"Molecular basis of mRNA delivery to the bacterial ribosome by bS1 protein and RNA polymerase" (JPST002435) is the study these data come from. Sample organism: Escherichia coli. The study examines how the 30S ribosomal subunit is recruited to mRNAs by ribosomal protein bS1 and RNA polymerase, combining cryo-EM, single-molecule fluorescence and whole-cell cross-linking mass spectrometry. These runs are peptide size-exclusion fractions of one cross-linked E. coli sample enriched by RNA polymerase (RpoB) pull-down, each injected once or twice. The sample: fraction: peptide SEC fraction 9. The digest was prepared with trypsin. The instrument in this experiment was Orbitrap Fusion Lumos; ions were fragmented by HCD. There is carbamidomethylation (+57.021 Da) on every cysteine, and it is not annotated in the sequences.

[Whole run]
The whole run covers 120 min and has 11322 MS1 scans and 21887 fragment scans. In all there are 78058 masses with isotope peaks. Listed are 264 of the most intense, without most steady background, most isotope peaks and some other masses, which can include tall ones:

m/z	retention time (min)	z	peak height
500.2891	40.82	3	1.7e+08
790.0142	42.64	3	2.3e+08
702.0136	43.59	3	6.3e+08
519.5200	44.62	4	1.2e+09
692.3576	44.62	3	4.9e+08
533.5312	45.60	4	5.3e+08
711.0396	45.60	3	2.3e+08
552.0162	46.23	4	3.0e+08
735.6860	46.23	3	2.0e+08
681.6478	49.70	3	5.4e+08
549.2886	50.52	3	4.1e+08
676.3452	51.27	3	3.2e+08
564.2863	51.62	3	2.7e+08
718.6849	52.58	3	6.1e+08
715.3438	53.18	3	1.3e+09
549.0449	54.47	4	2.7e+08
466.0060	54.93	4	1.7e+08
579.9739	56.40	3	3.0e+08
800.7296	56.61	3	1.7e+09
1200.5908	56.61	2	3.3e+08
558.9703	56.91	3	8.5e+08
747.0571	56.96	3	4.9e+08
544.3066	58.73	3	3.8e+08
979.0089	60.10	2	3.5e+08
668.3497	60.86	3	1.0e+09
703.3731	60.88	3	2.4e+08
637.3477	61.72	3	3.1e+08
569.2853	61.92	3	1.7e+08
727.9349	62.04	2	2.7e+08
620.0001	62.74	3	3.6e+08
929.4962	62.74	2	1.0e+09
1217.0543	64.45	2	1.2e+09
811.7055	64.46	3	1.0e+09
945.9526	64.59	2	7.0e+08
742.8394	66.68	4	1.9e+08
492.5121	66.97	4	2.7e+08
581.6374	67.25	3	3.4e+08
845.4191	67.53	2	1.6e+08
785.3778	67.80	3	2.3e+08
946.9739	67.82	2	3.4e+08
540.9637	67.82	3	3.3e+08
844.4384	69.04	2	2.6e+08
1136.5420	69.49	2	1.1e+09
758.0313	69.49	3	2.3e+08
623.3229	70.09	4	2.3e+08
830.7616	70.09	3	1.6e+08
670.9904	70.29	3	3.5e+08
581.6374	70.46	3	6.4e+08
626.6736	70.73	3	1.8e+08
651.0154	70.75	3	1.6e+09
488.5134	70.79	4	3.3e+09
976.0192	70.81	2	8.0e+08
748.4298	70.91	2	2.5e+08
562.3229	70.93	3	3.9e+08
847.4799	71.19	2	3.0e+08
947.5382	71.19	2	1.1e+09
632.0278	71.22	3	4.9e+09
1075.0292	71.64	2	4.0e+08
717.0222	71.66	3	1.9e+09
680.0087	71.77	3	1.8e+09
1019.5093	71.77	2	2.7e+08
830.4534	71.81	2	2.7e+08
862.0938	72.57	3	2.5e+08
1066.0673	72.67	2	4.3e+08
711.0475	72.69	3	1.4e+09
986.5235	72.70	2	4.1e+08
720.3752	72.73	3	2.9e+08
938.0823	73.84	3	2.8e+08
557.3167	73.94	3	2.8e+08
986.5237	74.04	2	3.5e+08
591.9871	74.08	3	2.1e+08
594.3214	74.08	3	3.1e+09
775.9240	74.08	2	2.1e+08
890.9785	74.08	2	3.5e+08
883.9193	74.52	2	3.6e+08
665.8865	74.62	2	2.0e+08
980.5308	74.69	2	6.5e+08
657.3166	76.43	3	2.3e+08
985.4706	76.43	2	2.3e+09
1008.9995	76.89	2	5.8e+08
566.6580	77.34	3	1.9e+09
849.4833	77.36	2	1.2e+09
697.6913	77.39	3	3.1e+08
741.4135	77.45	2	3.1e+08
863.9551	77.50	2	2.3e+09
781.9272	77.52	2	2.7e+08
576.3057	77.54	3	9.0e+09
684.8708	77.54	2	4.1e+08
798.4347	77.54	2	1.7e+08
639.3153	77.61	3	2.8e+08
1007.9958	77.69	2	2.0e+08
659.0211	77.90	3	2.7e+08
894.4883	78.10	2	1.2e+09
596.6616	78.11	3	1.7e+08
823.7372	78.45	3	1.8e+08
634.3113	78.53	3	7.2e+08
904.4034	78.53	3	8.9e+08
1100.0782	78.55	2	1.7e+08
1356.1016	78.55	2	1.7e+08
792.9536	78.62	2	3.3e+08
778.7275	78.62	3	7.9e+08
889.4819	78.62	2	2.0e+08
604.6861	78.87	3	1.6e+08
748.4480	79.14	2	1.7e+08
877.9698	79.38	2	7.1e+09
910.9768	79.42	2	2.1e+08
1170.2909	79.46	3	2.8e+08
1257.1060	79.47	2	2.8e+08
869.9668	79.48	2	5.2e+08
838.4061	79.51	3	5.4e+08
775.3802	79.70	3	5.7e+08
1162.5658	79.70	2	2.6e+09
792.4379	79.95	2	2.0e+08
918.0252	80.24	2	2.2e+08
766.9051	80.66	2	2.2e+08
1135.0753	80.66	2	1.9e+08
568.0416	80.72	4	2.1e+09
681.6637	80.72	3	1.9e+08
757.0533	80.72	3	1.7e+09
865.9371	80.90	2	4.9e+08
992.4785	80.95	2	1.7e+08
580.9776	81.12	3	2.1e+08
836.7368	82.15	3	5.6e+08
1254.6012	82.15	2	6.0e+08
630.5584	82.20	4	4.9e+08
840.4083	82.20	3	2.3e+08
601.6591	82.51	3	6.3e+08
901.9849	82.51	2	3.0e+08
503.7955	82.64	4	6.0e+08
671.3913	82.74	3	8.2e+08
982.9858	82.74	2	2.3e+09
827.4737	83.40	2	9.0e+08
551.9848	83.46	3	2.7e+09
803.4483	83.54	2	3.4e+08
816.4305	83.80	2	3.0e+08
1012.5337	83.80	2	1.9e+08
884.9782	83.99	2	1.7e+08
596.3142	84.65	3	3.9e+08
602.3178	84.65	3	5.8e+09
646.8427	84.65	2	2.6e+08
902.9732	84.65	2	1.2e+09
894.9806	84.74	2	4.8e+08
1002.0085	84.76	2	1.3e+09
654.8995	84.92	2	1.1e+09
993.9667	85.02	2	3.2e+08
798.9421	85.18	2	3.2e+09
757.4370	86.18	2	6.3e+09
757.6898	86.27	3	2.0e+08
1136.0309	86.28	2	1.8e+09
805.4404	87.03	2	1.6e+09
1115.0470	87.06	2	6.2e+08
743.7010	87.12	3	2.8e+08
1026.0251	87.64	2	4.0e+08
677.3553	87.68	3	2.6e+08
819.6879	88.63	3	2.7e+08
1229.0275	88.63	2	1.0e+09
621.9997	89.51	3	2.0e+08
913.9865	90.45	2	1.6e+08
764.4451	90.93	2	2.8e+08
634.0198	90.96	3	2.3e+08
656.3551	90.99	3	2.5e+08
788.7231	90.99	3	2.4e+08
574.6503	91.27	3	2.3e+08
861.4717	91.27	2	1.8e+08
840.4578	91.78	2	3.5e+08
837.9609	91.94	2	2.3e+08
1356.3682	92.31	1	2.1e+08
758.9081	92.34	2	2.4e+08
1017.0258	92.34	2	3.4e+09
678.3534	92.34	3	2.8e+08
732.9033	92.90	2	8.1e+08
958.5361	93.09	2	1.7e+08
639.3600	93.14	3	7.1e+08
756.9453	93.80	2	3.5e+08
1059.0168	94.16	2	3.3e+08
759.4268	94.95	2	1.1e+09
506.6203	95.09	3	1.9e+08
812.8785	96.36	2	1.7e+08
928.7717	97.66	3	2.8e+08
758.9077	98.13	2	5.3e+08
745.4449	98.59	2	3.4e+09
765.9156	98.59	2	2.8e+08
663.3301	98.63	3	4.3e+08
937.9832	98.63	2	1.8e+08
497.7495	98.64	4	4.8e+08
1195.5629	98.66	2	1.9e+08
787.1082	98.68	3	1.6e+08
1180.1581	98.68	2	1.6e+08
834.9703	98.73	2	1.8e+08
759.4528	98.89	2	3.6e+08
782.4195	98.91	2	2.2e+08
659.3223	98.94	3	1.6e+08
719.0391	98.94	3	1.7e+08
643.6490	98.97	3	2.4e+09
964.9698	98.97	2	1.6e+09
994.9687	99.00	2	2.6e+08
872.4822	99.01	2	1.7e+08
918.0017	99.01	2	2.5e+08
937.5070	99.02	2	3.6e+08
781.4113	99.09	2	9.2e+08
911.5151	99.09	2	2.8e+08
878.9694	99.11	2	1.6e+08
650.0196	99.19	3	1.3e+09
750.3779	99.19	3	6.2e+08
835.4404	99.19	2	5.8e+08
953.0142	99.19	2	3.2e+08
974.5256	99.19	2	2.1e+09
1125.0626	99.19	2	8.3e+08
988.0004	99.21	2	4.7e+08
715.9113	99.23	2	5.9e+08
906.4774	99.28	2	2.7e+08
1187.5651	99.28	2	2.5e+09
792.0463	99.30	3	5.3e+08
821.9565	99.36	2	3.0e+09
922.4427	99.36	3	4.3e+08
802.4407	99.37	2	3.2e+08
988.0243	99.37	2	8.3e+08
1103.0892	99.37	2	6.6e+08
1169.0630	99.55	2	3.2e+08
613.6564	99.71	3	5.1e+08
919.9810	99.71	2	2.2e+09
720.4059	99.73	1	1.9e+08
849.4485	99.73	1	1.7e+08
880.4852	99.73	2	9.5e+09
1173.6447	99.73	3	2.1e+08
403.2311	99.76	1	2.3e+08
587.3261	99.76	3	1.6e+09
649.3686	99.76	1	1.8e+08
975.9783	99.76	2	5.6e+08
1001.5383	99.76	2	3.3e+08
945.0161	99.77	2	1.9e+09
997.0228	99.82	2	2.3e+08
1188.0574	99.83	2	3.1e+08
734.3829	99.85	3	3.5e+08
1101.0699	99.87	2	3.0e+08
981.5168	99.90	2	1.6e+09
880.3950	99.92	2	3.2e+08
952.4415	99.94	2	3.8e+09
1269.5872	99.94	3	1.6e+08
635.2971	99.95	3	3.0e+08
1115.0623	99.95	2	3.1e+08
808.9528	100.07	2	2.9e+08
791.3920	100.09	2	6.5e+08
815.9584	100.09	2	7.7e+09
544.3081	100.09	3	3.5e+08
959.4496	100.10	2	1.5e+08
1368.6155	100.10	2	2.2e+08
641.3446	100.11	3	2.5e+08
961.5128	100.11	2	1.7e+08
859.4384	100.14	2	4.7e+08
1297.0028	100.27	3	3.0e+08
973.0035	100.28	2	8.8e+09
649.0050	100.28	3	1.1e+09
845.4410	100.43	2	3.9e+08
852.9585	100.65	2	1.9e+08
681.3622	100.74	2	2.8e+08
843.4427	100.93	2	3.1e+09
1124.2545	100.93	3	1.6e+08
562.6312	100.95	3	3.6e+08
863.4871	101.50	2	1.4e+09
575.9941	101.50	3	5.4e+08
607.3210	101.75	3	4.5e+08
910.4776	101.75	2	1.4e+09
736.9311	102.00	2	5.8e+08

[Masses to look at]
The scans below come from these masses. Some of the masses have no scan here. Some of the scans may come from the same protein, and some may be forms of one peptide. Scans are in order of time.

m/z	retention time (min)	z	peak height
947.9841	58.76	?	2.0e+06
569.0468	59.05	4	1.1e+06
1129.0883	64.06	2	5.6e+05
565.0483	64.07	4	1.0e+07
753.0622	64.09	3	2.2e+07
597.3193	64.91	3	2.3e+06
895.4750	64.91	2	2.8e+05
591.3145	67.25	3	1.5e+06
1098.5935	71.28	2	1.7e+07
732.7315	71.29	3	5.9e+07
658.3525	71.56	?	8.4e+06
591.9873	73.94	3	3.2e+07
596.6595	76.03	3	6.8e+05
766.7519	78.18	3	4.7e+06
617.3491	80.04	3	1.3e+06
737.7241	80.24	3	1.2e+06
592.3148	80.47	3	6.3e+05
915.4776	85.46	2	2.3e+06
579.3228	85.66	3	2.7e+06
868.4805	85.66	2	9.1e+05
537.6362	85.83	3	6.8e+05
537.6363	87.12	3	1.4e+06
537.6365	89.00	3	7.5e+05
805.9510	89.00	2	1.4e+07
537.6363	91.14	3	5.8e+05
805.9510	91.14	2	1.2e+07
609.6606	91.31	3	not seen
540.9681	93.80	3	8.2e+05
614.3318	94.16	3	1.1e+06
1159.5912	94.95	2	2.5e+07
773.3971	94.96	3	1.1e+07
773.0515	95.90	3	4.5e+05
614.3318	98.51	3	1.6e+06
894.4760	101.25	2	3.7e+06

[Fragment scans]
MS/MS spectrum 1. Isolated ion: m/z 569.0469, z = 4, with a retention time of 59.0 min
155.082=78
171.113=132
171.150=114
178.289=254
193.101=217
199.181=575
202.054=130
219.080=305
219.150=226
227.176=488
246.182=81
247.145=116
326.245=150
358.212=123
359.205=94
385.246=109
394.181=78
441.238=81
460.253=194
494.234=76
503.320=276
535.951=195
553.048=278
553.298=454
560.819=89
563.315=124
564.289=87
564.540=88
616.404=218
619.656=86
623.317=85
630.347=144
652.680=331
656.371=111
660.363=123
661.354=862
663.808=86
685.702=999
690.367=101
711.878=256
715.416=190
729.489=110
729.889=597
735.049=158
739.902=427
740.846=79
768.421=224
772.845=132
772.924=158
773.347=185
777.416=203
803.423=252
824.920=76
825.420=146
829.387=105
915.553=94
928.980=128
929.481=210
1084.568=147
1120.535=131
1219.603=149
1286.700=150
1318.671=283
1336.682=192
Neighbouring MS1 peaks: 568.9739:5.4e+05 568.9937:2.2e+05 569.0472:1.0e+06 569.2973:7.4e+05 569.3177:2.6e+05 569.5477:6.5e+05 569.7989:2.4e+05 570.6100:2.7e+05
Suggested sequence: AM[+15.9949]VVDQFREHEGEIITGVVK
Confidence: 0.90
Marked peaks:
  685.702 y18^3+
  553.298 parent-CH4SO^4+ M+1
  652.680 y17^3+
  219.080 b2
  553.048 parent-CH4SO^4+
  503.320 y5
  616.404 y6
  929.481 y16^2+ M+1
  773.347 b13^2+ M+1
  772.845 b13^2+
  928.980 y16^2+
  729.489 y7
  385.246 y4-NH3
  829.387 b14^2+
  915.553 y9
  564.540 parent-H2O^4+
  619.656 y16^3+
  246.182 y2
  155.082 b2-CH4SO

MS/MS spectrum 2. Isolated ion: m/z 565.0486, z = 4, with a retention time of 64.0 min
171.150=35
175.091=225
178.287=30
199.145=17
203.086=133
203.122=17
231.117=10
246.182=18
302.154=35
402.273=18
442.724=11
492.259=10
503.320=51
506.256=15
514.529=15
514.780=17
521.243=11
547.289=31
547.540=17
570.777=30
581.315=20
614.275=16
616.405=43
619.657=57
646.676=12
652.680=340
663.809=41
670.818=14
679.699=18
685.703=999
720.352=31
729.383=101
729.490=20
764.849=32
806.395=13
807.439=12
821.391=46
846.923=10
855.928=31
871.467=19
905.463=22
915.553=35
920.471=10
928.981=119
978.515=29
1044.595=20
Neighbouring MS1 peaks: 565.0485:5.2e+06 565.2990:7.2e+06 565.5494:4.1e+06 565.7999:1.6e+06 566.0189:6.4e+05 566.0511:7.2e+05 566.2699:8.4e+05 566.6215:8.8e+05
Compared with scan 1, the neutral mass is about 15.99 Da lighter. The peaks in common include that scan's y5, y6, y7, y9, y16^2+, y16^3+, y17^3+ and y18^3+. Moved by the same mass, divided by the ion's charge: scan 1's b2 to 203.086, b13^2+ to 764.849, b14^2+ to 821.391.
Suggested sequence: AMVVDQFREHEGEIITGVVK
Confidence: 0.99
Marked peaks:
  685.703 y18^3+
  652.680 y17^3+
  175.091 a2
  203.086 b2
  928.981 y16^2+
  729.383 y19^3+
  619.657 y16^3+
  503.320 y5
  821.391 b14^2+
  616.405 y6
  915.553 y9
  302.154 b3
  171.150 int. VV-CO
  764.849 b13^2+
  547.289 y19^4+
  978.515 y17^2+
  1044.595 y10
  581.315 y15^3+
  729.490 y7
  871.467 y15^2+
  402.273 y4
  246.182 y2
  203.122 int. MV-CO
  514.780 y18^4+ M+1
  547.540 y19^4+ M+1
  199.145 int. VV
  514.529 y18^4+
  807.439 y14^2+
  920.471 y16-NH3^2+
  231.117 int. MV

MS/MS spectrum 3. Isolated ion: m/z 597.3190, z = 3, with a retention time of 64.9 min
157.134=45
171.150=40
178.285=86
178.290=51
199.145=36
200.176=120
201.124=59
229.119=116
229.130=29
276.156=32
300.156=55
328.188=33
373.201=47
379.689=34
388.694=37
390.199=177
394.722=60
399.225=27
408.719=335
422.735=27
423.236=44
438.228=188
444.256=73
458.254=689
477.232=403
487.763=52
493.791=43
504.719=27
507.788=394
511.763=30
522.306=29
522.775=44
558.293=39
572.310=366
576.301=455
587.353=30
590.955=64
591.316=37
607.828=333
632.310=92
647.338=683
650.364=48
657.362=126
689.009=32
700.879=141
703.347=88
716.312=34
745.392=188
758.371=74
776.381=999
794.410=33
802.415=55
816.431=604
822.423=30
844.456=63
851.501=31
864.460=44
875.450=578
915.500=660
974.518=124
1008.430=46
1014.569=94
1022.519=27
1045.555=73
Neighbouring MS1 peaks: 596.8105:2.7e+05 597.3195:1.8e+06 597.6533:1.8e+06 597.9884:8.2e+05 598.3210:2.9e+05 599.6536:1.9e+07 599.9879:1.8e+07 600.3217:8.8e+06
Suggested sequence: M[+15.9949]NKEILAVVEAVSNEK
Confidence: 0.99
Marked peaks:
  776.381 y7
  458.254 b8^2+
  647.338 y6
  915.500 b8
  816.431 b7
  875.450 y8
  576.301 y5
  477.232 y4
  507.788 b9^2+
  572.310 b10^2+
  408.719 b7^2+
  607.828 b11^2+
  745.392 b6
  438.228 y8^2+
  390.199 y3
  700.879 b13^2+
  657.362 b12^2+
  974.518 y9
  229.119 int. VE
  1014.569 b9
  632.310 b5
  758.371 y7-H2O
  1045.555 y10
  201.124 int. VE-CO
  300.156 int. VEA
  487.763 y9^2+
  373.201 b6^2+
  171.150 int. VV-CO
  558.293 y5-H2O
  388.694 y7^2+
  591.316 parent-H2O^3+
  199.145 int. VV
  379.689 y7-H2O^2+
  328.188 int. VVE
  276.156 y2
  851.501 b8-CH4SO
  822.423 b15^2+
  399.225 int. AVVE

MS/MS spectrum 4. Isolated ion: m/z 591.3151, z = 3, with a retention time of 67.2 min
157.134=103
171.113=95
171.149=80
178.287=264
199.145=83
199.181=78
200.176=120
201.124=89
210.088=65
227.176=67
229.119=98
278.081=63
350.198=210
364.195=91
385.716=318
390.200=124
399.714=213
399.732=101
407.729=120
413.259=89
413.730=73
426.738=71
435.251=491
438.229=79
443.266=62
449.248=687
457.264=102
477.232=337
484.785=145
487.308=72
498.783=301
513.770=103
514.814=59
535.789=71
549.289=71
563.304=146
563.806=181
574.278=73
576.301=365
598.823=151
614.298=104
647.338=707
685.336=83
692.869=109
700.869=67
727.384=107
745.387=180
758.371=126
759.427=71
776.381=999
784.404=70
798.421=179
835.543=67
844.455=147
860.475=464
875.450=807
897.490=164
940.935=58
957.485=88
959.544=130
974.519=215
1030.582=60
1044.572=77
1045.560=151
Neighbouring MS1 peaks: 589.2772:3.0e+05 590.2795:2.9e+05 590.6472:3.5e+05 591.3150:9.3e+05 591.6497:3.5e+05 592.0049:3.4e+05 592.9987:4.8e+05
Compared with scan 3, the neutral mass is about 18.01 Da lighter. Recurring here: scan 3's y4, y5, y6, y7, y8, y8^2+, y9 and y10. Shifted by that mass, divided by the ion's charge: scan 3's b5 to 614.298, b6 to 727.384, b6^2+ to 364.195, b7 to 798.421, b7^2+ to 399.714.
Suggested sequence: M[+15.9949]NKE[-18.0106]ILAVVEAVSNEK
Confidence: 0.85
Marked peaks:
  776.381 y7
  875.450 y8
  647.338 y6
  449.248 b8^2+
  576.301 y5
  477.232 y4
  498.783 b9^2+
  974.519 y9
  399.714 b7^2+
  563.806 b10^2+ M+1
  798.421 b7
  897.490 b8
  598.823 b11^2+
  1045.560 y10
  563.304 b10^2+
  758.371 y7-H2O
  390.200 y3
  727.384 b6
  614.298 b5
  229.119 int. VE
  171.113 int. AV
  364.195 b6^2+
  201.124 int. VE-CO
  957.485 y9-NH3
  199.145 int. VV
  171.149 int. VV-CO
  438.229 y8^2+
  199.181 int. IL-CO
  227.176 int. IL

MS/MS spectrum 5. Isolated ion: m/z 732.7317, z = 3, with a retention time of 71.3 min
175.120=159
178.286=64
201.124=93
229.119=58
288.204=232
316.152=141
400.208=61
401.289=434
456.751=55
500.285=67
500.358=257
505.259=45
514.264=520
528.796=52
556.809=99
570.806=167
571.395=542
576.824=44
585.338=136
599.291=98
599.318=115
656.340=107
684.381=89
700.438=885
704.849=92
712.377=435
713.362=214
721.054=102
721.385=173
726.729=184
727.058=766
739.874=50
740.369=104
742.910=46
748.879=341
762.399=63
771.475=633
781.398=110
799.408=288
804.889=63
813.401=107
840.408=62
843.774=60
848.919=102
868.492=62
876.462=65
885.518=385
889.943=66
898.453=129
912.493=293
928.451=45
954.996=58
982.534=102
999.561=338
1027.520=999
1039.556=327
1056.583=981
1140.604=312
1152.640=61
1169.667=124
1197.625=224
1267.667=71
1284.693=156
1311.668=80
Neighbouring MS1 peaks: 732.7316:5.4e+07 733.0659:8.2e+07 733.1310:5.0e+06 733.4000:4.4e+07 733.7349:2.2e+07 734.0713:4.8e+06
Suggested sequence: VNRDNISLDLGNNAEAVILR
Confidence: 0.99
Marked peaks:
  1027.520 b9
  1056.583 y10
  700.438 y6
  727.058 parent-NH3^3+
  771.475 y7
  571.395 y5
  514.264 b9^2+
  712.377 b6
  401.289 y3
  885.518 y8
  748.879 b14^2+
  999.561 y9
  1039.556 y10-NH3
  1140.604 b10
  912.493 b8
  799.408 b7
  500.358 y4
  288.204 y2
  1197.625 b11
  713.362 b13^2+
  726.729 parent-H2O^3+
  570.806 b10^2+
  175.120 y1
  1284.693 y12
  316.152 int. SLD
  585.338 y11^2+
  898.453 b17^2+
  1169.667 y11
  599.318 b11^2+
  781.398 b7-H2O
  656.340 b12^2+
  813.401 b15^2+
  740.369 b14-NH3^2+
  982.534 y9-NH3
  848.919 b16^2+
  599.291 b5
  201.124 int. IS
  704.849 b13-NH3^2+
  684.381 a6
  1311.668 b12
  1267.667 y12-NH3
  500.285 y9^2+
  889.943 b17-NH3^2+
  804.889 b15-NH3^2+
  868.492 y8-NH3
  840.408 b16-NH3^2+
  400.208 b7^2+
  1152.640 y11-NH3
  229.119 int. LD
  954.996 b18^2+
  456.751 b8^2+
  528.796 y10^2+
  739.874 b14-H2O^2+
  742.910 y14^2+
  505.259 b9-H2O^2+
  576.824 y11-NH3^2+

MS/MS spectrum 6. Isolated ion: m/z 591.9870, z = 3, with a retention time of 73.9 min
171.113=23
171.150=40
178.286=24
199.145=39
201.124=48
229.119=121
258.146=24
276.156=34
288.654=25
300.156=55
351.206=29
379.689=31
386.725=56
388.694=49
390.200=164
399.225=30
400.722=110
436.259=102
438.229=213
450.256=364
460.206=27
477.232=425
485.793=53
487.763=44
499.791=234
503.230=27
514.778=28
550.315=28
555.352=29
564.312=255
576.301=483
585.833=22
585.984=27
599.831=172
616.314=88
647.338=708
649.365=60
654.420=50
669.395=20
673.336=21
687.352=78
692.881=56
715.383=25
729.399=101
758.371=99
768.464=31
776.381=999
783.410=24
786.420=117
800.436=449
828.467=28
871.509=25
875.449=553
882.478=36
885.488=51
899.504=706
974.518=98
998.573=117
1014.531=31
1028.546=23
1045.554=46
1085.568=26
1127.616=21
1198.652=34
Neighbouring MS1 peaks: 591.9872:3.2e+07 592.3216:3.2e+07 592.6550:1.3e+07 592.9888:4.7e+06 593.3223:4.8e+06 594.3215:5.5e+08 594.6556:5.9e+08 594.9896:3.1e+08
Relative to scan 3, the neutral mass is about 16.00 Da lighter. Shared peaks include scan 3's y6, y7, y7^2+, y8, y8^2+, y9, y9^2+ and y10. Moved by the same mass, divided by the ion's charge: scan 3's b5 to 616.314, b6 to 729.399, b7 to 800.436, b7^2+ to 400.722, b8 to 899.504.
Suggested sequence: MNKEILAVVEAVSNEK
Confidence: 0.99
Marked peaks:
  776.381 y7
  647.338 y6
  899.504 b8
  875.449 y8
  576.301 y5
  800.436 b7
  477.232 y4
  450.256 b8^2+
  564.312 b10^2+
  499.791 b9^2+
  438.229 y8^2+
  599.831 b11^2+
  390.200 y3
  229.119 int. VE
  998.573 b9
  400.722 b7^2+
  729.399 b6
  758.371 y7-H2O
  974.518 y9
  616.314 b5
  649.365 b12^2+
  692.881 b13^2+
  300.156 int. VEA
  388.694 y7^2+
  201.124 int. VE-CO
  1045.554 y10
  487.763 y9^2+
  171.150 int. VV-CO
  199.145 int. VV
  882.478 b8-NH3
  1198.652 b11
  276.156 y2
  379.689 y7-H2O^2+
  399.225 int. AVVE
  503.230 b4
  585.984 parent-H2O^3+
  460.206 y4-NH3
  288.654 y5^2+
  871.509 a8
  258.146 y2-H2O
  783.410 b7-NH3
  171.113 int. AV
  1127.616 b10

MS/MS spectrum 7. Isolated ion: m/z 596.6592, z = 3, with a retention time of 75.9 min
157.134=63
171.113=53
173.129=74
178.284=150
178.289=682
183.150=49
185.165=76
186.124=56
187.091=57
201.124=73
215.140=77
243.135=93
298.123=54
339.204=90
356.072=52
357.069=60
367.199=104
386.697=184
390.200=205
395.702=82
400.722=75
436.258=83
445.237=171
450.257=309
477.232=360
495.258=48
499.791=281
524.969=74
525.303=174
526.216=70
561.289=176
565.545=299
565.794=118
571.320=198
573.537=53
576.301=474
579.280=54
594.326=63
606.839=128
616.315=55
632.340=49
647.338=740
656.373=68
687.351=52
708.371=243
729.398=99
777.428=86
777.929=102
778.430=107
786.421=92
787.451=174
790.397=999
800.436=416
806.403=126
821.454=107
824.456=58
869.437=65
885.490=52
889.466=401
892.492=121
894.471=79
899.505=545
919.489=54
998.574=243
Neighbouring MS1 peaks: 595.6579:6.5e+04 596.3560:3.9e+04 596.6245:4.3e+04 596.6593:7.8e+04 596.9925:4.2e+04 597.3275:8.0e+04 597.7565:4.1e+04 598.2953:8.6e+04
Against scan 6, the neutral mass is about 14.02 Da heavier. The peaks in common include that scan's b8, b8^2+, b9, b9^2+, y3, y4, y5 and y6. Shifted by that mass, divided by the ion's charge: that scan's b10^2+ to 571.320, b11^2+ to 606.839, b12^2+ to 656.373, y7 to 790.397, y7^2+ to 395.702.
Suggested sequence: MNKEILAVVE[+14.0157]AVSNEK
Confidence: 0.90
Marked peaks:
  790.397 y7
  647.338 y6
  899.505 b8
  576.301 y5
  800.436 b7
  889.466 y8
  477.232 y4
  450.257 b8^2+
  499.791 b9^2+
  998.574 b9
  390.200 y3
  571.320 b10^2+
  386.697 y7-H2O^2+
  445.237 y8^2+
  606.839 b11^2+
  729.398 b6
  243.135 int. EI
  395.702 y7^2+
  215.140 int. EI-CO
  400.722 b7^2+
  656.373 b12^2+
  187.091 y3-NH3^2+
  616.315 b5
  171.113 int. AV

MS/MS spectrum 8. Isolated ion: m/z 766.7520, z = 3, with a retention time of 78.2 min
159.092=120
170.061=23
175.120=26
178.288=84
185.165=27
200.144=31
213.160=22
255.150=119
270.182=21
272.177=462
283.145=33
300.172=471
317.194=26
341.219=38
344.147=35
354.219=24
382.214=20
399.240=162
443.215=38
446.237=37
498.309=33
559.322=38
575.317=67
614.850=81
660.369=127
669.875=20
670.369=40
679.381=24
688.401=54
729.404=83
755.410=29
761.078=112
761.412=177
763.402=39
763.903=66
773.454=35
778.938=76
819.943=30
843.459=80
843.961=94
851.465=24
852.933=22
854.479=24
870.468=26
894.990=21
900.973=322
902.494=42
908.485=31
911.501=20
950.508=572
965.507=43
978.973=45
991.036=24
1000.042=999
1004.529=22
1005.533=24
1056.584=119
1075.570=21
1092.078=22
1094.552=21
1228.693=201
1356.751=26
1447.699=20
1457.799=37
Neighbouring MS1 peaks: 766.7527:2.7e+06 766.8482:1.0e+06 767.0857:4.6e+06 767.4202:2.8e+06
Suggested sequence: WLVVDEVTQPTKEITLEAAR
Confidence: 0.99
Marked peaks:
  1000.042 y18^2+
  950.508 y17^2+
  300.172 b2
  272.177 a2
  900.973 y16^2+
  1228.693 y11
  761.412 parent-NH3^3+ M+1
  399.240 b3
  660.369 y6
  159.092 imm(W)
  1056.584 y19^2+
  761.078 parent-NH3^3+
  843.961 y15^2+ M+1
  729.404 y13^2+
  614.850 y11^2+
  843.459 y15^2+
  778.938 y14^2+
  763.903 b13^2+ M+1
  902.494 y8
  670.369 y12-NH3^2+
  763.402 b13^2+
  443.215 int. VVDE
  559.322 y5
  446.237 y4
  1457.799 y13
  344.147 int. VDE
  773.454 y7
  498.309 b4
  819.943 b14^2+
  175.120 y1
  317.194 y3
  870.468 b15^2+
  1356.751 y12
  991.036 y18-H2O^2+
  669.875 y12-H2O^2+
Looks chimeric with: LVGAPPGYVGYEEGGYLTEAVR (3+), giving b2 213.160, b3 270.182, b4 341.219, y5 575.317, y6 688.401, b8 755.410, y7 851.465, b9 854.479, y8 908.485, b10 911.501, y9 965.507, y10 1094.552

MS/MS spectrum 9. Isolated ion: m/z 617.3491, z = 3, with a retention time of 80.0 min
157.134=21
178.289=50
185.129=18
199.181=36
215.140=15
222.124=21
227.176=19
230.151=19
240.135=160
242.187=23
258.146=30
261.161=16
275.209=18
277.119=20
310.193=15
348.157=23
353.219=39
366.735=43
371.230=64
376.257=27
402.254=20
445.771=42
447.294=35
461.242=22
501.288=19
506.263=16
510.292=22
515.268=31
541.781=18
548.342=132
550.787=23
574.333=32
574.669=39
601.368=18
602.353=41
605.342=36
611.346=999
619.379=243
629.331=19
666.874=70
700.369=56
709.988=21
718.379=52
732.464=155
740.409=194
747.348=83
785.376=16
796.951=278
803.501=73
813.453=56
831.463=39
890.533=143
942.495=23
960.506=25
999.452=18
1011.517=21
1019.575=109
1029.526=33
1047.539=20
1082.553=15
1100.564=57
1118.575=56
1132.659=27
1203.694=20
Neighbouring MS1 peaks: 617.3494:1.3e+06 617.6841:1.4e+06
Suggested sequence: EKIFEALESALATATKK
Confidence: 0.99
Marked peaks:
  611.346 parent-H2O^3+
  796.951 y15^2+
  619.379 y6
  740.409 y14^2+
  240.135 b2-H2O
  732.464 y7
  890.533 y9
  548.342 y5
  1019.575 y10
  803.501 y8
  666.874 y13^2+
  371.230 b3
  1100.564 b10-H2O
  1118.575 b10
  813.453 b7-H2O
  700.369 b6-H2O
  718.379 b6
  366.735 y7^2+
  445.771 y9^2+
  602.353 y12^2+
  831.463 b7
  574.669 y16^3+ M+1
  353.219 b3-H2O
  447.294 y4
  1029.526 b9-H2O
  574.333 y16^3+
  515.268 b9-H2O^2+
  258.146 b2
  376.257 y3
  1132.659 y11
  960.506 b8
  550.787 b10-H2O^2+
  942.495 b8-H2O
  242.187 int. KI
  348.157 int. FEA
  461.242 int. IFEA
  510.292 y10^2+
  157.134 int. AL-CO
  1203.694 y12
  1047.539 b9
  402.254 y8^2+
  277.119 int. FE
  501.288 y10-H2O^2+
  629.331 b5-H2O
  230.151 a2
  601.368 y6-H2O
  275.209 y2
  185.129 int. AL
  261.161 int. IF
  310.193 y6^2+

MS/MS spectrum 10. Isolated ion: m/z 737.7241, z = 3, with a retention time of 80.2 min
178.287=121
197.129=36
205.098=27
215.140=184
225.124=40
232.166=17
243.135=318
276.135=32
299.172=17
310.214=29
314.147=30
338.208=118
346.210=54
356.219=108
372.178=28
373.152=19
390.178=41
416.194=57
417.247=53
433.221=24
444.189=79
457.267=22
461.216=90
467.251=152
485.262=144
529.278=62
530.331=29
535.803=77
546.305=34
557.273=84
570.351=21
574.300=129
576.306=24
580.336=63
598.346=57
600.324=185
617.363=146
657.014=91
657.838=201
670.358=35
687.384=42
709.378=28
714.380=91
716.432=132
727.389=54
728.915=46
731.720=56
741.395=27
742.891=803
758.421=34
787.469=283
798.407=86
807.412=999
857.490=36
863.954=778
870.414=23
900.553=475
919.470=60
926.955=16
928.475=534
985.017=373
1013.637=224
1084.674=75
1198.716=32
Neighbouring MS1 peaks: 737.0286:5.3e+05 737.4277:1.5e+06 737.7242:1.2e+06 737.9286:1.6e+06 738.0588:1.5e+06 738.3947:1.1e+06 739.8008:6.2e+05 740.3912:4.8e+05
Suggested sequence: ELLEIEGLDEPTVEALRER
Confidence: 0.99
Marked peaks:
  807.412 y14^2+
  742.891 y13^2+
  863.954 y15^2+
  928.475 y16^2+
  985.017 y17^2+
  243.135 b2
  657.838 y11^2+
  600.324 y10^2+
  215.140 a2
  467.251 b4-H2O
  485.262 b4
  338.208 b3-H2O
  356.219 b3
  657.014 y17^3+
  714.380 y12^2+
  798.407 y14-H2O^2+
  535.803 y9^2+
  580.336 b5-H2O
  919.470 y16-H2O^2+
  598.346 b5
  731.720 parent-H2O^3+
  727.389 b6
  225.124 b2-H2O
  372.178 int. EIE
  709.378 b6-H2O
  457.267 a4
  570.351 a5

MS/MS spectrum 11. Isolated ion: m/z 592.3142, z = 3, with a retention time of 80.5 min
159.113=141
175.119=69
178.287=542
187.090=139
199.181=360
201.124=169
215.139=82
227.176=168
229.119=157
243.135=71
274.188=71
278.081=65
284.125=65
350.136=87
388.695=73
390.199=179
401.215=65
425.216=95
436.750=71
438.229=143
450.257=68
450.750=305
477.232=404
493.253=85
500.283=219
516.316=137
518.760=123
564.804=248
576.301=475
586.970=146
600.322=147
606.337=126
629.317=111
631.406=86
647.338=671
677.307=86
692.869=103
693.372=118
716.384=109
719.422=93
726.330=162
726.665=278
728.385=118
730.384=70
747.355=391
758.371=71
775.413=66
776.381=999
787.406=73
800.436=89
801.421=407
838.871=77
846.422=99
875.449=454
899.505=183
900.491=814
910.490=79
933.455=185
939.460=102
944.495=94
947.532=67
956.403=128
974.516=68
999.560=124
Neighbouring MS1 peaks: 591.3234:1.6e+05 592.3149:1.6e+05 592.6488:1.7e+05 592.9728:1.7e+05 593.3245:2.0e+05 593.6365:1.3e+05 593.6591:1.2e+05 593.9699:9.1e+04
Relative to scan 6, this peptide measures about 0.98 Da heavier. Recurring here: that scan's y4, y5, y6, y7, y7^2+, y8, y8^2+ and y9. Moved by the same mass, divided by the ion's charge: scan 6's b6 to 730.384, b7 to 801.421, b7^2+ to 401.215, b8 to 900.491, b8^2+ to 450.750.
Suggested sequence: MN[+0.9840]KEILAVVEAVSNEK
Confidence: 0.95
Marked peaks:
  776.381 y7
  900.491 b8
  647.338 y6
  576.301 y5
  875.449 y8
  801.421 b7
  477.232 y4
  199.181 int. IL-CO
  450.750 b8^2+
  564.804 b10^2+
  500.283 b9^2+
  390.199 y3
  201.124 int. VE-CO
  227.176 int. IL
  229.119 int. VE
  600.322 b11^2+
  438.229 y8^2+
  187.090 y3-NH3^2+
  999.560 b9
  693.372 b13^2+
  215.139 int. EI-CO
  388.695 y7^2+
  243.135 int. EI
  758.371 y7-H2O
  730.384 b6
  974.516 y9
  401.215 b7^2+

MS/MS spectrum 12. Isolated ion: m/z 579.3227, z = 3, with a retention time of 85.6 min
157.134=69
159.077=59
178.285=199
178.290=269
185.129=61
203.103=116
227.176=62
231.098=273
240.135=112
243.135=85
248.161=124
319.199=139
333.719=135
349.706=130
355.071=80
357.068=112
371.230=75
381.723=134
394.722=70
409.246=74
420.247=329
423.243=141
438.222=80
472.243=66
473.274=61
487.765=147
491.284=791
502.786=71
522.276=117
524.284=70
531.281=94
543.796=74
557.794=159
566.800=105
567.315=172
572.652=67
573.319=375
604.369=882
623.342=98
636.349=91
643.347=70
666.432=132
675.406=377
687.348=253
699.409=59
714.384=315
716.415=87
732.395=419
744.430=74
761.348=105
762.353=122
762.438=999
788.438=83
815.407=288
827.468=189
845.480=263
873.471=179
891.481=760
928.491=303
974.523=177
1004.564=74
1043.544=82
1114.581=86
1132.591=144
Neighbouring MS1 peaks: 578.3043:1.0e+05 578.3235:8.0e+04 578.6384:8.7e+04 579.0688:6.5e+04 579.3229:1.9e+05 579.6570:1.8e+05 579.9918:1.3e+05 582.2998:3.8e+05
Suggested sequence: EKIFE[+14.0157]ALESALATATK
Confidence: 0.85
Marked peaks:
  762.438 y8
  604.369 y6
  491.284 y5
  891.481 y9
  732.395 b6
  675.406 y7
  573.319 parent-H2O^3+
  420.247 y4
  714.384 b6-H2O
  845.480 b7
  827.468 b7-H2O
  873.471 y9-H2O
  974.523 b8
  557.794 b10-H2O^2+
  487.765 b8^2+
  1132.591 b10
  423.243 b7^2+
  319.199 y3
  381.723 y8^2+
  248.161 y2
  522.276 b9-H2O^2+
  240.135 b2-H2O
  566.800 b10^2+
  623.342 b11^2+
  531.281 b9^2+
  1114.581 b10-H2O
  243.135 int. LE
  1043.544 b9-H2O
  371.230 b3
  744.430 y8-H2O
  1004.564 y10
  502.786 y10^2+
  643.347 b5-H2O
  157.134 int. AL-CO
  185.129 int. AL
  473.274 y5-H2O
  159.077 int. SA

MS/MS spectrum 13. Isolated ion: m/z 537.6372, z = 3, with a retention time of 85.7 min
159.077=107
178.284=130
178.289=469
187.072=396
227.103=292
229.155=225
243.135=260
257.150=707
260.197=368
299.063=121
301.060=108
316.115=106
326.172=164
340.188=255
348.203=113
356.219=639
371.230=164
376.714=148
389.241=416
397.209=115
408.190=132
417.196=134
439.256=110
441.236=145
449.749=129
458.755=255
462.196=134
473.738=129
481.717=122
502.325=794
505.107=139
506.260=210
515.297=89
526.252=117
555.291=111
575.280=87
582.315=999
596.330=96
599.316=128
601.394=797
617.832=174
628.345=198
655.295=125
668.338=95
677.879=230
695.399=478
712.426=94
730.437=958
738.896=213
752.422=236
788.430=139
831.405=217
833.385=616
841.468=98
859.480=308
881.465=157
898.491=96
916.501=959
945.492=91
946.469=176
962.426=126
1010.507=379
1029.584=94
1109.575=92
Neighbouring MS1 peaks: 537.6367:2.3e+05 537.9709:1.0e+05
Suggested sequence: IE[+14.0157]VPEIGEEVIEIK
Confidence: 0.90
Marked peaks:
  582.315 b5
  916.501 y8
  730.437 y6
  601.394 y5
  502.325 y4
  257.150 b2
  356.219 b3
  695.399 b6
  389.241 y3
  187.072 int. GE
  1010.507 b9
  260.197 y2
  859.480 y7
  227.103 int. PE
  243.135 int. E[+14.0157]V
  340.188 int. E[+14.0157]VP
  458.755 y8^2+
  752.422 b7
  677.879 y12^2+
  229.155 a2
  628.345 y11^2+
  371.230 y3-H2O
  326.172 int. VPE
  881.465 b8
  449.749 y8-H2O^2+
  655.295 int. PEIGEE
  526.252 int. PEIGE
  397.209 int. PEIG
  439.256 int. VPEI
  159.077 int. GE-CO
  316.115 int. GEE
  841.468 y7-H2O
  898.491 y8-H2O
  712.426 y6-H2O
  1029.584 y9
  1109.575 b10
  515.297 y9^2+

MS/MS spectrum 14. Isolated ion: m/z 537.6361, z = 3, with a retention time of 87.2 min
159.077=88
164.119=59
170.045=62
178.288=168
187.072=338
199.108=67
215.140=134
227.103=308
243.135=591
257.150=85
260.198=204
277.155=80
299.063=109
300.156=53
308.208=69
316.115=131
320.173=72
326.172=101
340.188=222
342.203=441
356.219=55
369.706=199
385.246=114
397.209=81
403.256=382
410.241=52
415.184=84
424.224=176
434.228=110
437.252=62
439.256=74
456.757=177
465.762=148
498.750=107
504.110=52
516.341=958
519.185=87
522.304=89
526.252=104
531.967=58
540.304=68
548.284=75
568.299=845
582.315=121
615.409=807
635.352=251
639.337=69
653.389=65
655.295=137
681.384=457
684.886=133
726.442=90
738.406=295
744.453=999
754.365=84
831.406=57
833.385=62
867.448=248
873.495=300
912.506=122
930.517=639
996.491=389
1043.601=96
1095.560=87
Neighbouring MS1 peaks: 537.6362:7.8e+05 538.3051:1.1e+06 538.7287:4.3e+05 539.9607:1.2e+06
Suggested sequence: IEVPEIGEEVIE[+14.0157]IK
Confidence: 0.90
Marked peaks:
  744.453 y6
  516.341 y4
  568.299 b5
  615.409 y5
  930.517 y8
  243.135 b2
  681.384 b6
  342.203 b3
  996.491 b9
  403.256 y3
  187.072 int. GE
  227.103 int. PE
  873.495 y7
  738.406 b7
  635.352 y11^2+
  867.448 b8
  340.188 int. PEI
  260.198 y2
  456.757 y8-H2O^2+
  465.762 y8^2+
  655.295 int. PEIGEE
  215.140 a2
  684.886 y12^2+
  316.115 int. GEE
  912.506 y8-H2O
  385.246 y3-H2O
  526.252 int. PEIGE
  326.172 int. EVP
  1043.601 y9
  726.442 y6-H2O
  522.304 y9^2+
  159.077 int. GE-CO
  1095.560 b10
  257.150 int. IE[+14.0157]
  415.184 int. GEEV
  397.209 int. PEIG
  439.256 b4
  308.208 y5^2+
  540.304 a5
  199.108 int. PE-CO
  653.389 a6
  437.252 y7^2+
  356.219 int. VIE[+14.0157]
  300.156 int. EIG

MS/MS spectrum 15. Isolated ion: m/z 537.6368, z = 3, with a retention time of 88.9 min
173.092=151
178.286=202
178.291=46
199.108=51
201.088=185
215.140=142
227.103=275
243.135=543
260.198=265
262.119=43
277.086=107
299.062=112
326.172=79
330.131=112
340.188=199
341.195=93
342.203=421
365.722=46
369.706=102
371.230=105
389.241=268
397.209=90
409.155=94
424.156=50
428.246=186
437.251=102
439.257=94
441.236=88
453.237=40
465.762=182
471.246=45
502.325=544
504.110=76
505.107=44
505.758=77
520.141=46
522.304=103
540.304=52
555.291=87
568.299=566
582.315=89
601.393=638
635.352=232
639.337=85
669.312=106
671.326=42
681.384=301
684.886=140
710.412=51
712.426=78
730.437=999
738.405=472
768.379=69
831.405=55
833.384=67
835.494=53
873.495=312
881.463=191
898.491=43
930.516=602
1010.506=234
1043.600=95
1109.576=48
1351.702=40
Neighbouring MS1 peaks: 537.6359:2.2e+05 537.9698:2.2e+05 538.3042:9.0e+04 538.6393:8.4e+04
The same precursor as scan 13, but 3 min later. A modification may sit on another residue here, which would move the fragments between the two sites. Shared peaks include scan 13's b8, b9, b10, y2, y3, y4, y5 and y6.
Suggested sequence: IEVPEIGE[+14.0157]EVIEIK
Confidence: 0.90
Marked peaks:
  730.437 y6
  601.393 y5
  930.516 y8
  568.299 b5
  502.325 y4
  243.135 b2
  738.405 b7
  342.203 b3
  873.495 y7
  681.384 b6
  227.103 int. PE
  389.241 y3
  260.198 y2
  1010.506 b9
  635.352 y11^2+
  340.188 int. PEI
  881.463 b8
  428.246 y7-H2O^2+
  201.088 int. GE[+14.0157]
  465.762 y8^2+
  173.092 int. GE[+14.0157]-CO
  215.140 a2
  684.886 y12^2+
  330.131 int. GE[+14.0157]E
  669.312 int. PEIGE[+14.0157]E
  371.230 y3-H2O
  522.304 y9^2+
  437.251 y7^2+
  1043.600 y9
  439.257 b4
  397.209 int. PEIG
  326.172 int. EVP
  712.426 y6-H2O
  540.304 a5
  199.108 int. PE-CO
  710.412 a7
  1109.576 b10
  365.722 y6^2+
  471.246 int. EVIE
  1351.702 b12

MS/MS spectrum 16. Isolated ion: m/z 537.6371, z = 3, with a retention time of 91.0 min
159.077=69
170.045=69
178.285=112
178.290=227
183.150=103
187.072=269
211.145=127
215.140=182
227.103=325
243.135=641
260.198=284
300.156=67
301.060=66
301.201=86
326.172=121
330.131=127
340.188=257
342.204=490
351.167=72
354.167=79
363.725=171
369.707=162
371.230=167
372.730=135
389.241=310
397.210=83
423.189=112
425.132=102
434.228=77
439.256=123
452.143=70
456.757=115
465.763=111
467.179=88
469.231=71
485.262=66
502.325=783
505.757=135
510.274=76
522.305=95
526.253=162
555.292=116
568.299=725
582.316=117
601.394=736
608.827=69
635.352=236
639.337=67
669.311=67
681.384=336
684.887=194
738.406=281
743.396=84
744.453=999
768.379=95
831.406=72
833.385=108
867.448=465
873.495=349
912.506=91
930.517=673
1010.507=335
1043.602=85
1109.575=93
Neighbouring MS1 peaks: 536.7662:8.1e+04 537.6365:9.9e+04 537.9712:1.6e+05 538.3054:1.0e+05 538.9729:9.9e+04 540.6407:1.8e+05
The same precursor as scan 13, but 5 min later. A modification may sit on another residue here, which would move the fragments between the two sites. Shared peaks include scan 13's b9, b10, y2, y3, y4 and y5.
Suggested sequence: IEVPEIGEE[+14.0157]VIEIK
Confidence: 0.90
Marked peaks:
  744.453 y6
  502.325 y4
  601.394 y5
  568.299 b5
  930.517 y8
  243.135 b2
  342.204 b3
  867.448 b8
  873.495 y7
  681.384 b6
  1010.507 b9
  227.103 int. PE
  389.241 y3
  260.198 y2
  738.406 b7
  187.072 int. GE
  340.188 int. PEI
  635.352 y11^2+
  684.887 y12^2+
  215.140 a2
  363.725 y6-H2O^2+
  371.230 y3-H2O
  526.253 int. PEIGE
  372.730 y6^2+
  330.131 int. GEE[+14.0157]
  439.256 b4
  326.172 int. EVP
  456.757 y8-H2O^2+
  465.763 y8^2+
  522.305 y9^2+
  1109.575 b10
  912.506 y8-H2O
  301.201 y5^2+
  1043.602 y9
  397.210 int. PEIG
  159.077 int. GE-CO
  669.311 int. PEIGEE[+14.0157]
  300.156 int. EIG
  485.262 int. EE[+14.0157]VI

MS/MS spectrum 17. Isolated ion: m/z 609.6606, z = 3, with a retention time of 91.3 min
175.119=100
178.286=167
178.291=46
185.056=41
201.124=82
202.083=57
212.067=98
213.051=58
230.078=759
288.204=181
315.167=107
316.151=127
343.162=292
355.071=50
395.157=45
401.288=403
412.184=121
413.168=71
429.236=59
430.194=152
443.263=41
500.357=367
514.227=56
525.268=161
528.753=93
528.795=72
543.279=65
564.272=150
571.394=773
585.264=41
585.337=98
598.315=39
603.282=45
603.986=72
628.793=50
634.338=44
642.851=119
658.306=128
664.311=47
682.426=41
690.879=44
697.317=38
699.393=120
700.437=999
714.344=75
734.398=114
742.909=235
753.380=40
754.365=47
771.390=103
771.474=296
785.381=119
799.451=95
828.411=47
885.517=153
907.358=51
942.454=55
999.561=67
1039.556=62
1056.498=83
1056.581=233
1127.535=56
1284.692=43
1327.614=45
Relative to scan 5, this peptide measures about 369.21 Da lighter. Shared peaks include that scan's y7, y8, y9, y10, y10^2+, y11^2+, y12 and y14^2+. Moved by the same mass: scan 5's b5 to 230.078 (b2 here), b6 to 343.162 (b3 here), b7 to 430.194 (b4 here), b8 to 543.279 (b5 here), b9 to 658.306 (b6 here).
Suggested sequence: DNISLDLGNNAEAVILR
Confidence: 0.99
Marked peaks:
  700.437 y6
  571.394 y5
  230.078 b2
  401.288 y3
  500.357 y4
  771.474 y7
  343.162 b3
  742.909 y14^2+
  1056.581 y10
  288.204 y2
  525.268 b5-H2O
  885.517 y8
  430.194 b4
  658.306 b6
  316.151 int. SLD
  412.184 b4-H2O
  699.393 y13^2+
  642.851 y12^2+
  734.398 y14-NH3^2+
  315.167 a3
  771.390 b7
  175.119 y1
  212.067 b2-H2O
  585.337 y11^2+
  799.451 y15^2+
  1056.498 b10
  201.124 int. IS
  528.795 y10^2+
  603.986 parent-NH3^3+
  413.168 b4-NH3
  999.561 y9
  543.279 b5
  1039.556 y10-NH3
  429.236 int. ISLD
  213.051 b2-NH3
  202.083 a2
  1127.535 b11
  942.454 b9
  828.411 b8
  754.365 b7-NH3
  1327.614 b13
  690.879 y13-NH3^2+
  634.338 y12-NH3^2+
  1284.692 y12
  682.426 y6-H2O
  443.263 y8^2+
  753.380 b7-H2O

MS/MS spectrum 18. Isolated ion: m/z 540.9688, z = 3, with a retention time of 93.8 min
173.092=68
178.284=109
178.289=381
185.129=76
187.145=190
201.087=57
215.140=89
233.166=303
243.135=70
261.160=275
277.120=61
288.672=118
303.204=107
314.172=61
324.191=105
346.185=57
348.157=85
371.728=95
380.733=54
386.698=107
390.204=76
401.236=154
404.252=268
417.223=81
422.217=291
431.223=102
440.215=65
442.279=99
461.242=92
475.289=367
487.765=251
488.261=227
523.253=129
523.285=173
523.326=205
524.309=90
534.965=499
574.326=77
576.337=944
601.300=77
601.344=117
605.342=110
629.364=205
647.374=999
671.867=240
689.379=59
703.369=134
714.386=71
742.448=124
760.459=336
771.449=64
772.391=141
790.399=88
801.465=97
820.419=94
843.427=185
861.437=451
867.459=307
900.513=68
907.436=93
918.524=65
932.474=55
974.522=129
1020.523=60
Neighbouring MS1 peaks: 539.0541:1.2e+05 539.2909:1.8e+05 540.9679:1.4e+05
Suggested sequence: IFEALESALATATK[+27.9949]K
Confidence: 0.90
Marked peaks:
  647.374 y6
  576.337 y5
  534.965 parent-H2O^3+
  861.437 b8
  475.289 y4
  760.459 y7
  233.166 a2
  261.160 b2
  404.252 y3
  671.867 y13-H2O^2+
  629.364 y6-H2O
  843.427 b8-H2O
  772.391 b7-H2O
  703.369 b6
  974.522 b9
  742.448 y7-H2O
  288.672 y5^2+
  303.204 y2
  324.191 y6^2+
  371.728 y7-H2O^2+
  461.242 b4
  215.140 int. LE-CO
  790.399 b7
  348.157 int. FEA
  574.326 b5
  185.129 int. AL
  390.204 b3
  243.135 int. LE
  173.092 int. AT
  900.513 y9-H2O
  918.524 y9
  277.120 int. FE
  314.172 int. EAL
  201.087 int. EA
  380.733 y7^2+

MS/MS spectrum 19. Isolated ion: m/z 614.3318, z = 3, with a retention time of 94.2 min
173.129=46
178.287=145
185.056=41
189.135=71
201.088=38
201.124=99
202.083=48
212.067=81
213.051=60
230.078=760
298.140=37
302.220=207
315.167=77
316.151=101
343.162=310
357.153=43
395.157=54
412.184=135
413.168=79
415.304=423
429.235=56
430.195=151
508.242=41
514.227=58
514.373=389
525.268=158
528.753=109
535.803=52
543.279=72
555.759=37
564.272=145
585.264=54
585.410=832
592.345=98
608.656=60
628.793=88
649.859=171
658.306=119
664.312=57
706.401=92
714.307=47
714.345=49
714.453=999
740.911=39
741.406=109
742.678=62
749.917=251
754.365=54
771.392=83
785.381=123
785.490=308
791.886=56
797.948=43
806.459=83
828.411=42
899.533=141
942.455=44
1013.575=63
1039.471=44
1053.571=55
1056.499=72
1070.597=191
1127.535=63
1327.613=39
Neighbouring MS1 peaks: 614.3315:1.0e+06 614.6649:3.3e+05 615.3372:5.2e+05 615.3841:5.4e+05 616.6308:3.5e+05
Against scan 17, this peptide measures about 14.01 Da heavier. Shared peaks include that scan's b5, b6, b7, b8, b9, b10, b11 and b13. Moved by the same mass: scan 17's y1 to 189.135, y2 to 302.220, y3 to 415.304, y4 to 514.373, y5 to 585.410.
Suggested sequence: DNISLDLGNNAEAVILR[+14.0157]
Confidence: 0.90
Marked peaks:
  714.453 y6
  585.410 y5
  230.078 b2
  415.304 y3
  514.373 y4
  343.162 b3
  785.490 y7
  749.917 y14^2+
  302.220 y2
  1070.597 y10
  649.859 y12^2+
  525.268 b5-H2O
  430.195 b4
  899.533 y8
  412.184 b4-H2O
  658.306 b6
  741.406 y14-NH3^2+
  316.151 int. SLD
  201.124 int. IS
  592.345 y11^2+
  706.401 y13^2+
  771.392 b7
  806.459 y15^2+
  212.067 b2-H2O
  413.168 b4-NH3
  315.167 a3
  1056.499 b10
  543.279 b5
  189.135 y1
  1013.575 y9
  1127.535 b11
  213.051 b2-NH3
  608.656 parent-NH3^3+
  429.235 int. ISLD
  1053.571 y10-NH3
  754.365 b7-NH3
  535.803 y10^2+
  202.083 a2
  173.129 int. IS-CO
  1039.471 b10-NH3
  942.455 b9
  357.153 int. GNNA
  797.948 y15-NH3^2+
  828.411 b8
  740.911 y14-H2O^2+
  1327.613 b13
  201.088 int. AE
  298.140 int. SLD-H2O

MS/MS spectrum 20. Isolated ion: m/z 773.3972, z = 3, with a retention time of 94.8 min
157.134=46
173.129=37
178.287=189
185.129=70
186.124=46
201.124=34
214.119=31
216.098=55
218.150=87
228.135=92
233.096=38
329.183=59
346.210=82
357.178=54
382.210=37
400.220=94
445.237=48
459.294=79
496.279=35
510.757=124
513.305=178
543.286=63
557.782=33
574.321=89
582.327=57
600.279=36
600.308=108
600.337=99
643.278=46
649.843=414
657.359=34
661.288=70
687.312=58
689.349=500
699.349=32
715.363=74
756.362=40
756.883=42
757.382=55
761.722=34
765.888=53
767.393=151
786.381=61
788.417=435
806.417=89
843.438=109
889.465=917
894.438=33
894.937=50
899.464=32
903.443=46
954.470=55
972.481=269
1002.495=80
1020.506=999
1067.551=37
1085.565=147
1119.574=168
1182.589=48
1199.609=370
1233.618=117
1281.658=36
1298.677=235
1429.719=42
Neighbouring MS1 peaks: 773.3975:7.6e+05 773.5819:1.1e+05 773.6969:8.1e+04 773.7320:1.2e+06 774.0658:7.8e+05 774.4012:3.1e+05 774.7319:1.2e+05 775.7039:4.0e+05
Suggested sequence: LASQLSGWELNVMTVDDLQAK
Confidence: 0.99
Marked peaks:
  1020.506 y9
  889.465 y8
  689.349 y6
  788.417 y7
  1199.609 b11
  972.481 b9
  1298.677 b12
  513.305 b5
  1119.574 y10
  767.393 parent-H2O^3+
  1085.565 b10
  510.757 y9^2+
  1233.618 y11
  843.438 b8
  600.337 b6
  400.220 b4
  228.135 int. LN
  574.321 y5
  218.150 y2
  346.210 y3
  1002.495 y9-H2O
  459.294 y4
  185.129 b2
  329.183 y3-NH3
  582.327 b6-H2O
  954.470 b9-H2O
  216.098 int. SQ
  357.178 int. ELN
  894.937 y16-NH3^2+
  1182.589 b11-NH3
  445.237 y8^2+
  186.124 int. NV-CO
  157.134 a2
  903.443 y16^2+
  1429.719 b13
  233.096 int. MT
  382.210 b4-H2O
  1067.551 b10-H2O
  1281.658 b12-NH3
  496.279 b5-NH3
  657.359 b7
  201.124 y2-NH3
  894.438 y16-H2O^2+
  214.119 int. NV

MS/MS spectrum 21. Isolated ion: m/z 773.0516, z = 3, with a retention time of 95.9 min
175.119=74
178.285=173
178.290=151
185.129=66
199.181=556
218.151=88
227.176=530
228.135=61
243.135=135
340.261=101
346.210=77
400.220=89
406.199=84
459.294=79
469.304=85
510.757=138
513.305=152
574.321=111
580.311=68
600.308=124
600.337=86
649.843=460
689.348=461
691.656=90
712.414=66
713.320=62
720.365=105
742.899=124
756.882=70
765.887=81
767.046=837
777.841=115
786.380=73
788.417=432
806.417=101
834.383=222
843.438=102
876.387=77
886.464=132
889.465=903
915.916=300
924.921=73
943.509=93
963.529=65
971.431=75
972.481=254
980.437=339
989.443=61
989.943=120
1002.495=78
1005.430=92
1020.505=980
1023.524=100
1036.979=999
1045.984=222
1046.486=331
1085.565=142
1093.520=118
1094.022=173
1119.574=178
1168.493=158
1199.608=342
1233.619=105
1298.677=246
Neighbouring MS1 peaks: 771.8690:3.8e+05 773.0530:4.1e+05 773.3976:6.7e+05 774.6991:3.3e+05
Suggested sequence: LASQLSGW[+15.9949]ELN[-17.0265]VMTVDDLQAK
Confidence: 0.40
Runners-up: LASQLSGWELN[-17.0265]VM[+15.9949]TVDDLQAK (0.10)
Marked peaks for the first candidate:
  1020.505 y9
  889.465 y8
  767.046 parent-H2O^3+
  689.348 y6
  788.417 y7
  1119.574 y10
  1094.022 y20-NH3^2+
  513.305 b5
  510.757 y9^2+
  1093.520 y20-H2O^2+
  574.321 y5
  400.220 b4
  218.151 y2
  600.337 b6
  459.294 y4
  1002.495 y9-H2O
  346.210 y3
  185.129 b2

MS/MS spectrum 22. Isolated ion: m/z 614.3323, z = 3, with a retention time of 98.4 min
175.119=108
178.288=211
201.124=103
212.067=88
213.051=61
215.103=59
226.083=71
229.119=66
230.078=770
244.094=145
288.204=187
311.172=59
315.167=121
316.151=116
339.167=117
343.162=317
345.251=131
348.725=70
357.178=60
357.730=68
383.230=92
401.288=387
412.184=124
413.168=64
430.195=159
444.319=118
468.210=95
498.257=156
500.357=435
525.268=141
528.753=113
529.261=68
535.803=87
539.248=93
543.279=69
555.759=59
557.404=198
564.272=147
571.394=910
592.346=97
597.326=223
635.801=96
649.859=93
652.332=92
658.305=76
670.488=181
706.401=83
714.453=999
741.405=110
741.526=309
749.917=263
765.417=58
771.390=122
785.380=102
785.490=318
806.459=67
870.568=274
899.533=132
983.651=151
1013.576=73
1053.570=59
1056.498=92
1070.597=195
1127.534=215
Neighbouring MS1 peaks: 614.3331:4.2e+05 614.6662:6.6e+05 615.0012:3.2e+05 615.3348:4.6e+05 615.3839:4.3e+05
The same precursor as scan 19, but 4 min later. A modification may sit on another residue here, which would move the fragments between the two sites. Shared peaks include scan 19's y9, y10, y10^2+, y11^2+, y12^2+, y13^2+, y14^2+ and y15^2+.
Suggested sequence: DNISLDLGNNAE[+14.0157]AVILR
Confidence: 0.90
Marked peaks:
  714.453 y6
  571.394 y5
  230.078 b2
  500.357 y4
  401.288 y3
  785.490 y7
  343.162 b3
  749.917 y14^2+
  1127.534 b11
  1070.597 y10
  288.204 y2
  430.195 b4
  525.268 b5-H2O
  899.533 y8
  412.184 b4-H2O
  771.390 b7
  315.167 a3
  316.151 int. SLD
  741.405 y14-NH3^2+
  175.119 y1
  201.124 int. IS
  592.346 y11^2+
  649.859 y12^2+
  1056.498 b10
  212.067 b2-H2O
  535.803 y10^2+
  706.401 y13^2+
  658.305 b6
  1013.576 y9
  348.725 y6-H2O^2+
  543.279 b5
  357.730 y6^2+
  806.459 y15^2+
  229.119 int. LD
  413.168 b4-NH3
  213.051 b2-NH3
  1053.570 y10-NH3
  215.103 int. AE[+14.0157]

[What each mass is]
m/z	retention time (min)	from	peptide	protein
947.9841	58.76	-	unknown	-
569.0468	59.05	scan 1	AM[+15.9949]VVDQFREHEGEIITGVVK	nusA
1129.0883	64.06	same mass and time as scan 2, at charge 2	AMVVDQFREHEGEIITGVVK	nusA
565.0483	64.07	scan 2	AMVVDQFREHEGEIITGVVK	nusA
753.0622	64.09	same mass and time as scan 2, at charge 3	AMVVDQFREHEGEIITGVVK	nusA
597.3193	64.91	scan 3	M[+15.9949]NKEILAVVEAVSNEK	nusA
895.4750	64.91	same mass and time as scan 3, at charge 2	M[+15.9949]NKEILAVVEAVSNEK	nusA
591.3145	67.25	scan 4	M[+15.9949]NKE[-18.0106]ILAVVEAVSNEK	nusA
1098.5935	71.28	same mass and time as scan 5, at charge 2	VNRDNISLDLGNNAEAVILR	nusA
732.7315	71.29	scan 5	VNRDNISLDLGNNAEAVILR	nusA
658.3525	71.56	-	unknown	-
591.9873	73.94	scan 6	MNKEILAVVEAVSNEK	nusA
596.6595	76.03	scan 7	MNKEILAVVE[+14.0157]AVSNEK	nusA
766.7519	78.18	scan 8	WLVVDEVTQPTKEITLEAAR	nusA
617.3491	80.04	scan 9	EKIFEALESALATATKK	nusA
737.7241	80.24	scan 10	ELLEIEGLDEPTVEALRER	nusA
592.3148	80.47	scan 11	MN[+0.9840]KEILAVVEAVSNEK	nusA
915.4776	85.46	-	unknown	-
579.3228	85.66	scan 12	EKIFE[+14.0157]ALESALATATK	nusA
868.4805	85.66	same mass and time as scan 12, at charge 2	EKIFE[+14.0157]ALESALATATK	nusA
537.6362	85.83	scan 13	IE[+14.0157]VPEIGEEVIEIK	nusA
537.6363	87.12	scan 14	IEVPEIGEEVIE[+14.0157]IK	nusA
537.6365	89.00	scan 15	IEVPEIGE[+14.0157]EVIEIK	nusA
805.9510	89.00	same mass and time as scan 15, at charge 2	IEVPEIGE[+14.0157]EVIEIK	nusA
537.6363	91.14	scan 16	IEVPEIGEE[+14.0157]VIEIK	nusA
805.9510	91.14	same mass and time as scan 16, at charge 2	IEVPEIGEE[+14.0157]VIEIK	nusA
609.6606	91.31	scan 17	DNISLDLGNNAEAVILR	nusA
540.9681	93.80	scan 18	IFEALESALATATK[+27.9949]K	nusA
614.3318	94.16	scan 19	DNISLDLGNNAEAVILR[+14.0157]	nusA
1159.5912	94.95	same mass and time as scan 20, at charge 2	LASQLSGWELNVMTVDDLQAK	nusA
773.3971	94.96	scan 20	LASQLSGWELNVMTVDDLQAK	nusA
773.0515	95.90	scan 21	LASQLSGW[+15.9949]ELN[-17.0265]VMTVDDLQAK (only a guess)	nusA, if the peptide is right
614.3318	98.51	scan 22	DNISLDLGNNAE[+14.0157]AVILR	nusA
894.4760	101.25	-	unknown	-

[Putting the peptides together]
- Scans 1, 2, 3, 4, 5, 6, 7, 8, 9, 10, 11, 12, 13, 14, 15, 16, 17, 18, 19, 20 and 22: 11 peptides of Transcription termination/antitermination protein NusA (nusA, P0AFF8). These scans cover residues 1-16, 21-37, 62-81, 124-143, 145-164, 211-224, 327-347 and 391-409 of its 495 residues. Scan 21 may belong here too.